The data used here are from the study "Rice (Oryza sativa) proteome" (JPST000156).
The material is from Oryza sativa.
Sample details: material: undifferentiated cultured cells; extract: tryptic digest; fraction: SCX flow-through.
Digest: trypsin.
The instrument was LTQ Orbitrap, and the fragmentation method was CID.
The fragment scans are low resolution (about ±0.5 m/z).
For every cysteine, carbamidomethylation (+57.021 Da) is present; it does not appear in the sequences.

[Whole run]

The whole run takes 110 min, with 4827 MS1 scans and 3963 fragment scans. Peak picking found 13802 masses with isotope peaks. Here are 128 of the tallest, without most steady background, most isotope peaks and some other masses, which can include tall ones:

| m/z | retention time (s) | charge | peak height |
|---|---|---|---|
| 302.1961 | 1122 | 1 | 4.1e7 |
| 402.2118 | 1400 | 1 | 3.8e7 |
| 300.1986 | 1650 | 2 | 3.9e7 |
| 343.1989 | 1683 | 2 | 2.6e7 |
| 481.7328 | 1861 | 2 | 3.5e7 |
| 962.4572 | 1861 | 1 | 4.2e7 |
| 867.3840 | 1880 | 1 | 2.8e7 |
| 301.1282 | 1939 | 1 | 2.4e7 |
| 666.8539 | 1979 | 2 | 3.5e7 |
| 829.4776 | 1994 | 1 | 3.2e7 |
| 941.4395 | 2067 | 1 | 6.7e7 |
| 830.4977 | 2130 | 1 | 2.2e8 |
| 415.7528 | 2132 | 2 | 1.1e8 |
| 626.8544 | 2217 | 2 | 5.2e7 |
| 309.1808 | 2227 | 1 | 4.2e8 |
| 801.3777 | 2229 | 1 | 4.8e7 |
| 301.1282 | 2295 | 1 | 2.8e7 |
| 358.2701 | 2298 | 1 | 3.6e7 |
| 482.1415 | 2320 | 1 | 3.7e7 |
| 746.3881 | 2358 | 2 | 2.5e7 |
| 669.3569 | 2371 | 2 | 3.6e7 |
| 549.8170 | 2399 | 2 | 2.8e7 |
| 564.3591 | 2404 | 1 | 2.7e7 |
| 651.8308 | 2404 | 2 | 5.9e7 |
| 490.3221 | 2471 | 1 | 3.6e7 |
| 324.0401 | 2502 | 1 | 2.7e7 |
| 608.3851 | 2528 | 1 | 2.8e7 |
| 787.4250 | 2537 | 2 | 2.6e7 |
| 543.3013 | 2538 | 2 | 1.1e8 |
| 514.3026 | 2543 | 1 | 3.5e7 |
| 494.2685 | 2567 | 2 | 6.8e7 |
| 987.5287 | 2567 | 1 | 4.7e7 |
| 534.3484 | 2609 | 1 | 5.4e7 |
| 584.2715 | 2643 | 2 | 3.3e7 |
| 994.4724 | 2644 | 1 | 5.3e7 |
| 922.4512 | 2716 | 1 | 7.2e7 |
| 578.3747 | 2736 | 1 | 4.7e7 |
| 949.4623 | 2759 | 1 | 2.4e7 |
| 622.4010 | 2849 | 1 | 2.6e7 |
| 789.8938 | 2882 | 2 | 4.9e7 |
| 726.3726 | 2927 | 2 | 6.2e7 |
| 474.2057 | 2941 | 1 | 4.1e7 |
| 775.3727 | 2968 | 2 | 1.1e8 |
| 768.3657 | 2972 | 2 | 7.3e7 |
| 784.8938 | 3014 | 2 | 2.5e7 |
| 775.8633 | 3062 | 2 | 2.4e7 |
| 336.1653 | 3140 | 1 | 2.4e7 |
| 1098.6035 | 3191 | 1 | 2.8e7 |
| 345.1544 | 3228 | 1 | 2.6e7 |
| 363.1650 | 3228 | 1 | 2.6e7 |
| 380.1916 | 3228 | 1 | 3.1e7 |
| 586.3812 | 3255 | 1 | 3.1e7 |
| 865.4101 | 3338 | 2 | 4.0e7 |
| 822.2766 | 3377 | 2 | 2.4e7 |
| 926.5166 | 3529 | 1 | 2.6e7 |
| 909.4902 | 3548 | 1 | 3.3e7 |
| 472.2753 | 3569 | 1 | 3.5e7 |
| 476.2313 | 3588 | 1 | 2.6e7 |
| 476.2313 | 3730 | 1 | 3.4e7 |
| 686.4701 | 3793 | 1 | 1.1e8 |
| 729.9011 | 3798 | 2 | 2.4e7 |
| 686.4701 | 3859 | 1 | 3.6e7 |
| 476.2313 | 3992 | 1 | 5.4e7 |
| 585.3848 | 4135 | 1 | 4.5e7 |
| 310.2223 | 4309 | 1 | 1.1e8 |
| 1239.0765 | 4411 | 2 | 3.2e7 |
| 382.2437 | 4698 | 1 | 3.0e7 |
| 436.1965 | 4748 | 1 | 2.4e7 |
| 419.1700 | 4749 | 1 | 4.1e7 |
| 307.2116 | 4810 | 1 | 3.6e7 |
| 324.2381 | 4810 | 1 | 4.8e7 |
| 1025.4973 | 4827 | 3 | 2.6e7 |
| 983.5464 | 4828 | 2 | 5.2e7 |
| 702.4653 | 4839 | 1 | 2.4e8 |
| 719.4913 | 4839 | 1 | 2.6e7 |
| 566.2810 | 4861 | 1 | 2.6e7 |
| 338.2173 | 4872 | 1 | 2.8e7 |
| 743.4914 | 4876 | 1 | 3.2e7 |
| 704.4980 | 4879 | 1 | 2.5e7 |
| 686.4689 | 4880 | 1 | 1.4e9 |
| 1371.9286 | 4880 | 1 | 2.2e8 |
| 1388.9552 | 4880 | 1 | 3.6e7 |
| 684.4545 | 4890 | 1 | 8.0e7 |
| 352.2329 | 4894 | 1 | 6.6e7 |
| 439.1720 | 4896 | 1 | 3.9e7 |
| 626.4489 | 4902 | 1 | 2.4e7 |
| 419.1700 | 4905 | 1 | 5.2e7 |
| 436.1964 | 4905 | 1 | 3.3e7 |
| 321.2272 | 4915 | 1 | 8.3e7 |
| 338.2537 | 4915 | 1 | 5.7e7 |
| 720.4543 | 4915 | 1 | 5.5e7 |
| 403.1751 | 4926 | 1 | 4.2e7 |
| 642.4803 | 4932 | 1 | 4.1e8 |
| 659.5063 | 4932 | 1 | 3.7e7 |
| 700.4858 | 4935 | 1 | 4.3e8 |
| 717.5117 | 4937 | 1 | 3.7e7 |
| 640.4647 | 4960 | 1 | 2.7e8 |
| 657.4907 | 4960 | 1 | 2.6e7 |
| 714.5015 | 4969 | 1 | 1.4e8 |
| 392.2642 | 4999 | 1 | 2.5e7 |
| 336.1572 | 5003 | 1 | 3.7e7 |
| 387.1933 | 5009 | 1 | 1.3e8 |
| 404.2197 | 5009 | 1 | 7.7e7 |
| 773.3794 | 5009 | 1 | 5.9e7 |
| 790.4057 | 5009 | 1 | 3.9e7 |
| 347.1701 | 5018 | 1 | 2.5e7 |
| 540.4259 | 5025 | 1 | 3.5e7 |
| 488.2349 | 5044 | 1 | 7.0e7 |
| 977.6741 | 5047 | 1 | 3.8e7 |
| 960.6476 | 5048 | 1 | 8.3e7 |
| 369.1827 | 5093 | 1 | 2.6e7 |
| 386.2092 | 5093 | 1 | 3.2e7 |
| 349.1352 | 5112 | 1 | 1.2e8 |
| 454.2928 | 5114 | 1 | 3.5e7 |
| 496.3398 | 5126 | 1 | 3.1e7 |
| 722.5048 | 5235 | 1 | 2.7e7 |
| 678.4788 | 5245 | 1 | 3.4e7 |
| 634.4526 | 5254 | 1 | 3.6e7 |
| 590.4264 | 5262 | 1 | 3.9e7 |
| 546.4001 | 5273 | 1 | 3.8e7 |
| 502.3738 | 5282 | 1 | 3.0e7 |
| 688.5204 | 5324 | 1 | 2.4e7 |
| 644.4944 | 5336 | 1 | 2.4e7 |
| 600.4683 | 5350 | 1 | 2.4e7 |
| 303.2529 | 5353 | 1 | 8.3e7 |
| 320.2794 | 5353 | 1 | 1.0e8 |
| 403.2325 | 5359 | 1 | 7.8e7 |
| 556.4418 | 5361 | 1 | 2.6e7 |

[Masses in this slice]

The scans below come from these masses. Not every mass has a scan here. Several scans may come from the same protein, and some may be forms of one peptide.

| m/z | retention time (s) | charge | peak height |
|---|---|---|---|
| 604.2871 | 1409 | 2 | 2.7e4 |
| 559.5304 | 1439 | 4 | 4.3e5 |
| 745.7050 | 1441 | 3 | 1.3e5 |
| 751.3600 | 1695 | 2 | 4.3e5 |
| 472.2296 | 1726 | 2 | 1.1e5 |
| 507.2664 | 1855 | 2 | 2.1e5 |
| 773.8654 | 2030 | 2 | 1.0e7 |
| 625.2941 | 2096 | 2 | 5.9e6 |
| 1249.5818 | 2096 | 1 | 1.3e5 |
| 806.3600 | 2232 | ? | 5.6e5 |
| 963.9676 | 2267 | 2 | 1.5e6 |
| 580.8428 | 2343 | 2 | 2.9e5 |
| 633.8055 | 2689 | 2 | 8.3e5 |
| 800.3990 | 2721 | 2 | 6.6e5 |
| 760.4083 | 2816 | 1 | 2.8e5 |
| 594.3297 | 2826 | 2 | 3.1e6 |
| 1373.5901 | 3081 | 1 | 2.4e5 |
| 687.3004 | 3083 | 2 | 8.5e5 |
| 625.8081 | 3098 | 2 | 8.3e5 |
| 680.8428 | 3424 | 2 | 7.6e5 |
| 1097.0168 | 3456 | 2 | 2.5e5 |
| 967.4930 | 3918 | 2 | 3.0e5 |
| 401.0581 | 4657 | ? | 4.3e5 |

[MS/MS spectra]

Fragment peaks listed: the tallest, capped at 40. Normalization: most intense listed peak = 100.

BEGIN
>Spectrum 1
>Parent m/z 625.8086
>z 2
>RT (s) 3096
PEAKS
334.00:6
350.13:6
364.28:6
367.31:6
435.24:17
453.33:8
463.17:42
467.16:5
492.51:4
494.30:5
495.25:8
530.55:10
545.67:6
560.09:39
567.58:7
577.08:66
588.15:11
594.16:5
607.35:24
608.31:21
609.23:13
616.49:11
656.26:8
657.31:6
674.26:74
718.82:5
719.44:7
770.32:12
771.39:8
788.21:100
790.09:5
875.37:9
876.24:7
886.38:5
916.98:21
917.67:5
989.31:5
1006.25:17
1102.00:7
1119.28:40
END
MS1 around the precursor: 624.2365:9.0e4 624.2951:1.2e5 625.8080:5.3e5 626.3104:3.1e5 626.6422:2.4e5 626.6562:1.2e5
Assigned peaks: 674.26 (y6), 788.21 (y7), 334.00 (b3), 875.37 (b8), 1006.25 (b9), 1119.28 (b10), 989.31 (b9-NH3), 435.24 (a4), 463.17 (y4 or b4), 560.09 (b5-NH3 or y5-NH3), 577.08 (y5 or b5), 656.26 (b6-H2O or y6-H2O), 770.32 (b7-H2O or y7-H2O), 616.49 (precursor-H2O++)
Call: GYIENPNSMLL (secure)

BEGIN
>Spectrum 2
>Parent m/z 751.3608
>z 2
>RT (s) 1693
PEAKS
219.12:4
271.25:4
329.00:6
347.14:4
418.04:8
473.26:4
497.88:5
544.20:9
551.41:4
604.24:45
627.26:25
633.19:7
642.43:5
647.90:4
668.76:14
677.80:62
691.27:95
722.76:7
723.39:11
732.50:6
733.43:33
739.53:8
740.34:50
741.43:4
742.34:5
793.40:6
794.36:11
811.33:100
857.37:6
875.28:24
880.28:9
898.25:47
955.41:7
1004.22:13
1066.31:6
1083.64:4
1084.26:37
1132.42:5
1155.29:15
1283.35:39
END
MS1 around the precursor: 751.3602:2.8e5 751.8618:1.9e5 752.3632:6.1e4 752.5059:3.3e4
Assigned peaks: 219.12 (y2), 347.14 (y3), 418.04 (y4), 604.24 (y6), 691.27 (y7), 875.28 (y9), 1004.22 (y10), 1132.42 (y11), 627.26 (b5), 740.34 (b6), 811.33 (b7), 898.25 (b8), 955.41 (b9), 1084.26 (b10), 1155.29 (b11), 1283.35 (b12), 329.00 (y3-H2O), 857.37 (y9-H2O), 723.39 (b6-NH3), 793.40 (b7-H2O), 794.36 (b7-NH3), 880.28 (b8-H2O), 1066.31 (b10-H2O), 742.34 (precursor-H2O++), 741.43 (b6 isotope)
Call: LQQQELASGEAQAE (secure)

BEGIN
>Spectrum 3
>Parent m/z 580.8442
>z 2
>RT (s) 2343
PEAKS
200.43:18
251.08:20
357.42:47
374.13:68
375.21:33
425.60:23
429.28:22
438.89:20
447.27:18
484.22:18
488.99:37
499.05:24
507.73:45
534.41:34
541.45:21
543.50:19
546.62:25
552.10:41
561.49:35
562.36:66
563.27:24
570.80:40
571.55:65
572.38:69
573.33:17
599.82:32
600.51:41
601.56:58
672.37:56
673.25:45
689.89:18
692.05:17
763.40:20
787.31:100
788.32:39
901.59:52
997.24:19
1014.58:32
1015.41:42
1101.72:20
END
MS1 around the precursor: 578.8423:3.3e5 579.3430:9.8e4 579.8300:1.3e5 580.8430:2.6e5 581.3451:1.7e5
Assigned peaks: 374.13 (y3), 488.99 (y4), 429.28 (y8++), 672.37 (b6), 787.31 (b7), 901.59 (b8), 1014.58 (b9), 507.73 (b9++), 571.55 (precursor-H2O++), 788.32 (b7 isotope)
Call: RFALLADNLK (secure)

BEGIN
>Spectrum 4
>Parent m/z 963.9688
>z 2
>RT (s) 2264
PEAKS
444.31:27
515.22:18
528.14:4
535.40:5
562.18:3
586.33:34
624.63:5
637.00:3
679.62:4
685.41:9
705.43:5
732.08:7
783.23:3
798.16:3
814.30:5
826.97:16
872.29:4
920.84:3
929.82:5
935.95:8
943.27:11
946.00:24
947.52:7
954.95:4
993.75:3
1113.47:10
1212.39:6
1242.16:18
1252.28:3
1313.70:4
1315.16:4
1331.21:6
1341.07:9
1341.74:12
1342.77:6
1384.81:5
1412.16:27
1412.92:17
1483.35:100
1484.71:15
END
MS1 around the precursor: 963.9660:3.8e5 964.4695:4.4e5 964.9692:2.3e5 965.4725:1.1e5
Assigned peaks: 444.31 (y4), 515.22 (y5), 586.33 (y6), 685.41 (y7), 1113.47 (y11), 1313.70 (y13), 814.30 (b9), 943.27 (b10), 1341.74 (b14), 1483.35 (b16), 954.95 (precursor-H2O++), 1342.77 (b14 isotope)
Call: AAAEAEAEAEGEIVAAPAEK (probable)

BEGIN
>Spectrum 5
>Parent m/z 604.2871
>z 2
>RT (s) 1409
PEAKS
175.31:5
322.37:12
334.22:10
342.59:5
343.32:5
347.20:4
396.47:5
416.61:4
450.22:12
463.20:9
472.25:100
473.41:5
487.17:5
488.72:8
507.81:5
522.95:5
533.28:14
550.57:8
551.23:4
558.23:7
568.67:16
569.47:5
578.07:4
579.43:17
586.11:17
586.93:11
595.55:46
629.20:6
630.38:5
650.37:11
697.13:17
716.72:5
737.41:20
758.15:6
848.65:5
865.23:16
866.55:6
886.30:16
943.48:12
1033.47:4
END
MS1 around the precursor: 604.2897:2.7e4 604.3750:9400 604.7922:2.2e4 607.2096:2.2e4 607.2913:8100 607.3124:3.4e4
Assigned peaks: 175.31 (y1), 322.37 (y2), 450.22 (y3), 579.43 (y4), 650.37 (y5), 737.41 (y6), 865.23 (y7), 533.28 (y9++), 568.67 (y10++), 343.32 (b4), 558.23 (b6), 629.20 (b7), 758.15 (b8), 886.30 (b9), 1033.47 (b10), 488.72 (y8-H2O++), 595.55 (precursor-H2O++)
Call: AAAEQSAEQFR (secure)

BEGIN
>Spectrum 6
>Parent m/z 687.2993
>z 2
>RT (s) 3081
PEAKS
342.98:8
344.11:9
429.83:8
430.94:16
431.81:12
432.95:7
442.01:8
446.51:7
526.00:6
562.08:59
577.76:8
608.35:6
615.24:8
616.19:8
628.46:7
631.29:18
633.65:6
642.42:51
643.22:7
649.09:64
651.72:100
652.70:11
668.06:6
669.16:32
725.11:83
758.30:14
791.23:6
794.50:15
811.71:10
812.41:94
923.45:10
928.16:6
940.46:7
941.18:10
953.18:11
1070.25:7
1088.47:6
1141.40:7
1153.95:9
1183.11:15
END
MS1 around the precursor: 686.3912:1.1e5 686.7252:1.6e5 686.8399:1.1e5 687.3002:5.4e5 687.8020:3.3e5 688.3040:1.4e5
Assigned peaks: 649.09 (y6), 812.41 (y7), 941.18 (y8), 562.08 (b5), 725.11 (b6), 953.18 (b8), 1070.25 (y9-H2O), 1141.40 (y10-H2O)
Call: DVAFEYPMTETA (secure)

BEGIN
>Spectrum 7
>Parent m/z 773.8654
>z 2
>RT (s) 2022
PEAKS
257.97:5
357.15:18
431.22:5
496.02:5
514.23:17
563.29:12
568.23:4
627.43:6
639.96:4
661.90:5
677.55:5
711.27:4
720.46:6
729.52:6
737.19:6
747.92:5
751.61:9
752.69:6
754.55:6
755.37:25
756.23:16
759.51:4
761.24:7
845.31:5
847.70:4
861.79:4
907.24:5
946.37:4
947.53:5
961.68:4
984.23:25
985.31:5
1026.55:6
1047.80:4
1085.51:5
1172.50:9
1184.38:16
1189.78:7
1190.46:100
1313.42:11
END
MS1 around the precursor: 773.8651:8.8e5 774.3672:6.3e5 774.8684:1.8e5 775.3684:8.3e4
Assigned peaks: 563.29 (y5), 907.24 (y9), 1190.46 (y12), 257.97 (b3), 357.15 (b4), 639.96 (b7), 711.27 (b8), 984.23 (b11), 1085.51 (b12), 1184.38 (b13), 1313.42 (b14), 1172.50 (y12-H2O), 985.31 (b11 isotope)
Call: DAAVPGEASSVTVESQ (secure)

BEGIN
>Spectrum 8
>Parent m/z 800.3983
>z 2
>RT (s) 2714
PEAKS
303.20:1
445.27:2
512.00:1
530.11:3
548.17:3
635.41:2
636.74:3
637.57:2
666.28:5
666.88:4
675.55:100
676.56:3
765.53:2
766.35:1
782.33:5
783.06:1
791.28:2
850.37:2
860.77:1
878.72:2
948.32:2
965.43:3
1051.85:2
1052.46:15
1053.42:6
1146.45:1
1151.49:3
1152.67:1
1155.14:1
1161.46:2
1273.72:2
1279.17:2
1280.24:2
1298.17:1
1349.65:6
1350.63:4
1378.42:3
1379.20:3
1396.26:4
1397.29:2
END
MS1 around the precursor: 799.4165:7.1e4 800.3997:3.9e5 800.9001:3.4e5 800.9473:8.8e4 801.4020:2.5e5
Assigned peaks: 965.43 (y9), 1052.46 (y10), 1151.49 (y11), 1349.65 (y13), 675.55 (y13++), 548.17 (b5), 666.28 (y13-H2O++), 530.11 (b5-H2O), 791.28 (precursor-H2O++), 1053.42 (y10 isotope), 1152.67 (y11 isotope), 1350.63 (y13 isotope)
Call: SYPTVSDEYLAAVGK (secure)

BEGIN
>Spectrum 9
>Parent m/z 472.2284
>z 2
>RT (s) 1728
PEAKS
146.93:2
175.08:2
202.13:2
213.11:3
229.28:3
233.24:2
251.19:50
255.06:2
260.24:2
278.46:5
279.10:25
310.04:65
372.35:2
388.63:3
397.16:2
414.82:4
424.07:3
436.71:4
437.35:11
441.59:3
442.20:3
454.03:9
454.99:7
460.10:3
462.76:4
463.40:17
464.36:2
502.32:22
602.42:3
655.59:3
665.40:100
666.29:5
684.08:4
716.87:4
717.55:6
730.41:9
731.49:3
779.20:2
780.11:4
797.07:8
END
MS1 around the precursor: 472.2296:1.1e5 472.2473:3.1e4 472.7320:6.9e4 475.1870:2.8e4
Assigned peaks: 260.24 (y2), 502.32 (y4), 665.40 (y5), 414.82 (y6++), 279.10 (b2), 442.20 (b3), 424.07 (b3-H2O), 251.19 (a2), 463.40 (precursor-H2O++)
Call: DYYNQLK (secure)

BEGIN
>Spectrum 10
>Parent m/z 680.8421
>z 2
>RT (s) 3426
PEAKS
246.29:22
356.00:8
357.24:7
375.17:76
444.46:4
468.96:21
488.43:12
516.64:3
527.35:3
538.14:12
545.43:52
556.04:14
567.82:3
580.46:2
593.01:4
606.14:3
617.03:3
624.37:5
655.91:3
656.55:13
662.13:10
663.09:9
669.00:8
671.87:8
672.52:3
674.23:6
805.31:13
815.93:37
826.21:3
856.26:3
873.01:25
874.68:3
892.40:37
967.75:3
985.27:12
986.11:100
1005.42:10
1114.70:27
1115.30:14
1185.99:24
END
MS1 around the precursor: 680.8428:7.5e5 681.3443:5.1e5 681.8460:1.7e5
Assigned peaks: 246.29 (y2), 375.17 (y3), 488.43 (y4), 545.43 (y5), 674.23 (y6), 805.31 (y7), 892.40 (y8), 1005.42 (y9), 567.82 (y10++), 624.37 (y11++), 356.00 (b3), 468.96 (b4), 556.04 (b5), 986.11 (b9), 1115.30 (b10), 527.35 (y5-H2O), 538.14 (b5-H2O), 856.26 (b8-NH3), 671.87 (precursor-H2O++)
Call: (ac)-ALEISMEGIEAR (secure)

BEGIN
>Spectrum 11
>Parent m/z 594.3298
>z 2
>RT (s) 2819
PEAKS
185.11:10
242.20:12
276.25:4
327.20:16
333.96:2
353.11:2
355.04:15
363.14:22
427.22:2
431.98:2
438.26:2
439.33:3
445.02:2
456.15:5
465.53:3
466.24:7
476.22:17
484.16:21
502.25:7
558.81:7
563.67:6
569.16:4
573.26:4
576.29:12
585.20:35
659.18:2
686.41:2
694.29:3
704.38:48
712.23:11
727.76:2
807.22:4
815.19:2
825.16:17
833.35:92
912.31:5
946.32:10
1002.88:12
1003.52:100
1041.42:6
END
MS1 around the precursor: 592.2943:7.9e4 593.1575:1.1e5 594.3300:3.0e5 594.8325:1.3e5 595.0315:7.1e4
Assigned peaks: 276.25 (y2), 363.14 (y3), 476.22 (y4), 704.38 (y6), 833.35 (y7), 946.32 (y8), 1003.52 (y9), 502.25 (y9++), 558.81 (y10++), 185.11 (b2), 242.20 (b3), 355.04 (b4), 484.16 (b5), 712.23 (b7), 825.16 (b8), 912.31 (b9), 1041.42 (b10), 573.26 (y5-H2O), 686.41 (y6-H2O), 466.24 (b5-H2O), 694.29 (b7-H2O), 807.22 (b8-H2O), 327.20 (a4), 456.15 (a5), 585.20 (precursor-H2O++)
Call: ALGLELDLSEK (secure)

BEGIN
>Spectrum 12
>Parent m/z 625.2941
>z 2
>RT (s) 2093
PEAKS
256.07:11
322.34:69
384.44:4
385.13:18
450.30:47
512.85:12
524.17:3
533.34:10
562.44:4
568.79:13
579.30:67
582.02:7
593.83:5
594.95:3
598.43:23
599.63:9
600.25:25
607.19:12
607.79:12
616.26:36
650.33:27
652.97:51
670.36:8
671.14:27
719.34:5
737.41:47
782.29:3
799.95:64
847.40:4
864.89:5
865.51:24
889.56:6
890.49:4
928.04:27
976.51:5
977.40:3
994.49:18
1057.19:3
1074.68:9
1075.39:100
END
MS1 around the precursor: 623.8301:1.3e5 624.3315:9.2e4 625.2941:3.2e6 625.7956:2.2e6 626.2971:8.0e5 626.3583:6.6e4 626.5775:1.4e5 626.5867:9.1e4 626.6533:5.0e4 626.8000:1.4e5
Against scan 5, the neutral mass is about 42.01 Da heavier. The peaks in common include scan 5's y2, y3, y4, y5, y6, y7, y9++ and y10++. Shifted by that mass: scan 5's b4 to 385.13, b6 to 600.25, b7 to 671.14, b10 to 1075.39.
Assigned peaks: 322.34 (y2), 450.30 (y3), 579.30 (y4), 650.33 (y5), 737.41 (y6), 865.51 (y7), 994.49 (y8), 533.34 (y9++), 568.79 (y10++), 256.07 (b3), 385.13 (b4), 600.25 (b6), 671.14 (b7), 1075.39 (b10), 562.44 (y4-NH3), 719.34 (y6-H2O), 847.40 (y7-H2O), 976.51 (y8-H2O), 782.29 (b8-H2O), 616.26 (precursor-H2O++)
Call: (ac)-AAAEQSAEQFR (secure)

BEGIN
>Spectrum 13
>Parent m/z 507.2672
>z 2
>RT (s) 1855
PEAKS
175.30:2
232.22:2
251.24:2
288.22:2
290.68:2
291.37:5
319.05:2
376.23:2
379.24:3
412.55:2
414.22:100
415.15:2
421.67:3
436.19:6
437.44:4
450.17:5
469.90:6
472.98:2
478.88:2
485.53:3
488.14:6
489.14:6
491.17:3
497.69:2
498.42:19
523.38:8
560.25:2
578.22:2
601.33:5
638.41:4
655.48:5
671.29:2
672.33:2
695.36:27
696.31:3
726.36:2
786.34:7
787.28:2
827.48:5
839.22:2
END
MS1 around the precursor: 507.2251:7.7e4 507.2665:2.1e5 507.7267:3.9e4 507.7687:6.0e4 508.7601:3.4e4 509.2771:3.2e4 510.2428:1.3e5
Assigned peaks: 288.22 (y2), 488.14 (y4), 601.33 (y5), 827.48 (y7), 414.22 (y7++), 655.48 (b6), 726.36 (b7), 498.42 (precursor-H2O++)
Call: ADPELEAIR (secure)

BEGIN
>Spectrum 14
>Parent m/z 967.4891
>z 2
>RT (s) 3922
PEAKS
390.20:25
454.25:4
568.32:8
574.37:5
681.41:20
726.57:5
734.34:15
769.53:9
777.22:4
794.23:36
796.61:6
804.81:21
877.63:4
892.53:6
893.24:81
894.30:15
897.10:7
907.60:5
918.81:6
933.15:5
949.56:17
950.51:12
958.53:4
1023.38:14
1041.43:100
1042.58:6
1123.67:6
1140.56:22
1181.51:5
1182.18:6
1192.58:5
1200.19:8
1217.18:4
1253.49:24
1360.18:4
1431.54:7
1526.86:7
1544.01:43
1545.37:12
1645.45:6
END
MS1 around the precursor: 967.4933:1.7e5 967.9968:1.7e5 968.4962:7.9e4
Assigned peaks: 390.20 (y3), 574.37 (y5), 734.34 (y6), 897.10 (y7), 1041.43 (y9), 1140.56 (y10), 1253.49 (y11), 769.53 (y14++), 804.81 (y15++), 454.25 (b5), 568.32 (b6), 681.41 (b7), 794.23 (b8), 893.24 (b9), 1431.54 (b14), 1023.38 (y9-H2O), 777.22 (b8-NH3), 1526.86 (b15-H2O), 958.53 (precursor-H2O++), 894.30 (b9 isotope), 1042.58 (y9 isotope)
Call: (pyro)-QTIAGNILVGSYCAITNR (secure)

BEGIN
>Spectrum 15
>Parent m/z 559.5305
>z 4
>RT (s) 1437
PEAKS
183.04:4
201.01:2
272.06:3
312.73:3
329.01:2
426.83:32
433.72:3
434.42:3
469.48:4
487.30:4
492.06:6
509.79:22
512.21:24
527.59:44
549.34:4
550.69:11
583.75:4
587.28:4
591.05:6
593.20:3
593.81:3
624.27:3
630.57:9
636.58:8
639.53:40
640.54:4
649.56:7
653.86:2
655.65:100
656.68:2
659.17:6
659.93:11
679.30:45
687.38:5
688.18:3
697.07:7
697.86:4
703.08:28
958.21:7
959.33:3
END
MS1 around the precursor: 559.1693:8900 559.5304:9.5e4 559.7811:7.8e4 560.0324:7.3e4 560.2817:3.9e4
Assigned peaks: 487.30 (y4), 624.27 (y5), 312.73 (y5++), 433.72 (y9++), 591.05 (y13++), 639.53 (y14++), 426.83 (y14+++), 512.21 (y16+++), 550.69 (y17+++), 655.65 (y20+++), 679.30 (y21+++), 201.01 (b2), 272.06 (b3), 329.01 (b4), 587.28 (b6), 183.04 (b2-H2O), 630.57 (y14-H2O++ or y19-H2O+++), 703.08 (y22+++ or y15++)
Call: (ac)-SAAGEEDKKPAGGEGGGAHINLK (secure)

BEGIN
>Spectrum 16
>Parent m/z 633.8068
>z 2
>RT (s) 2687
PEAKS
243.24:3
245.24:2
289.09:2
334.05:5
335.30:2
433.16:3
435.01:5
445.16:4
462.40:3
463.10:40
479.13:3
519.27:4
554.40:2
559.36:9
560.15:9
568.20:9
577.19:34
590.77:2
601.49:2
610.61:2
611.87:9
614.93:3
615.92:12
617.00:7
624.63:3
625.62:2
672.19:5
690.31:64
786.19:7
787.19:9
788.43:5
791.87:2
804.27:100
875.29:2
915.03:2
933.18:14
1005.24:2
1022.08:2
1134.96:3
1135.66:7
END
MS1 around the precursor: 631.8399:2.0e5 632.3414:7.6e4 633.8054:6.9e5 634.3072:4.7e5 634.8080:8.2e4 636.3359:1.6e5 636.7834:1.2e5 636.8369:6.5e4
Against scan 1, this peptide measures about 16.00 Da heavier. Recurring here: scan 1's b3 and b8. Moved by the same mass: that scan's y6 to 690.31, y7 to 804.27.
Assigned peaks: 245.24 (y2), 479.13 (y4), 690.31 (y6), 804.27 (y7), 933.18 (y8), 334.05 (b3), 463.10 (b4), 577.19 (b5), 875.29 (b8), 672.19 (y6-H2O), 786.19 (y7-H2O), 787.19 (y7-NH3), 445.16 (b4-H2O), 560.15 (b5-NH3), 1005.24 (b9-NH3), 624.63 (precursor-H2O++)
Call: GYIENPNSM(ox)LL (secure)

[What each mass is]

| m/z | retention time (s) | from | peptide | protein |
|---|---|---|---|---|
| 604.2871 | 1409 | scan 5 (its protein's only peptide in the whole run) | AAAEQSAEQFR | Os02g0218200 (rests on one peptide) |
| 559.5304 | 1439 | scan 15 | (ac)-SAAGEEDKKPAGGEGGGAHINLK | SUMO1 |
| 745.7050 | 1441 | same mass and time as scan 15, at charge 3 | (ac)-SAAGEEDKKPAGGEGGGAHINLK | SUMO1 |
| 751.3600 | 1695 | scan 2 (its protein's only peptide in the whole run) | LQQQELASGEAQAE | Os09g0487500 protein (Q0J0R1) (rests on one peptide) |
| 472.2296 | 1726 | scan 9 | DYYNQLK | Expressed protein (Having alternative splicing products) (B9FBA1) |
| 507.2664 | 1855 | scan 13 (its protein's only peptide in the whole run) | ADPELEAIR | Cell death-related protein (C7J224) (rests on one peptide) |
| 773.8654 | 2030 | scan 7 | DAAVPGEASSVTVESQ | Expressed protein (Having alternative splicing products) (B9FBA1) |
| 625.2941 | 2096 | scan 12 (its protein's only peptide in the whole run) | (ac)-AAAEQSAEQFR | Os02g0218200 (rests on one peptide) |
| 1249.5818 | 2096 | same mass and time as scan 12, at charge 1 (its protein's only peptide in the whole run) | (ac)-AAAEQSAEQFR | Os02g0218200 (rests on one peptide) |
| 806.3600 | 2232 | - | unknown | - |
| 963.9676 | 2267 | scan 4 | AAAEAEAEAEGEIVAAPAEK | Expressed protein (Having alternative splicing products) (B9FBA1) |
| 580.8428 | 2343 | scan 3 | RFALLADNLK | PRXIIC |
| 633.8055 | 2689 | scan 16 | GYIENPNSM(ox)LL | Acetyltransferase component of pyruvate dehydrogenase complex (B9F1Q4) |
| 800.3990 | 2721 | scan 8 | SYPTVSDEYLAAVGK | APX2 |
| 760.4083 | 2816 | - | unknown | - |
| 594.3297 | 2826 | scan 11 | ALGLELDLSEK | PRXIIC |
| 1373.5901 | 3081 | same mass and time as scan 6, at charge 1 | DVAFEYPMTETA | 40S ribosomal protein S7 (Q10MS5) |
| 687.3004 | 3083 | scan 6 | DVAFEYPMTETA | 40S ribosomal protein S7 (Q10MS5) |
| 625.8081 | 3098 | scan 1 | GYIENPNSMLL | Acetyltransferase component of pyruvate dehydrogenase complex (B9F1Q4) |
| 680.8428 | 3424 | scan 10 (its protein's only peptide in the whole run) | (ac)-ALEISMEGIEAR | Eukaryotic translation initiation factor 3 subunit B (Q8S7Q0) (rests on one peptide) |
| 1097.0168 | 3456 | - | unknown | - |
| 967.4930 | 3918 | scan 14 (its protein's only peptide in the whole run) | (pyro)-QTIAGNILVGSYCAITNR | Eukaryotic translation initiation factor 6 (Q0D492) (rests on one peptide) |
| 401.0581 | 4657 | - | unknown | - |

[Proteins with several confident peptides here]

- Scans 3 and 11: 2 peptides of Peroxiredoxin-2C (PRXIIC, Q9FR35). These scans cover residues 111-121 and 129-138 of its 162 residues.
- Scans 4, 7 and 9: 3 peptides of Expressed protein (Having alternative splicing products) (OJ1499_D04.5, B9FBA1). These scans cover residues 9-28, 50-56 and 97-112 of its 112 residues.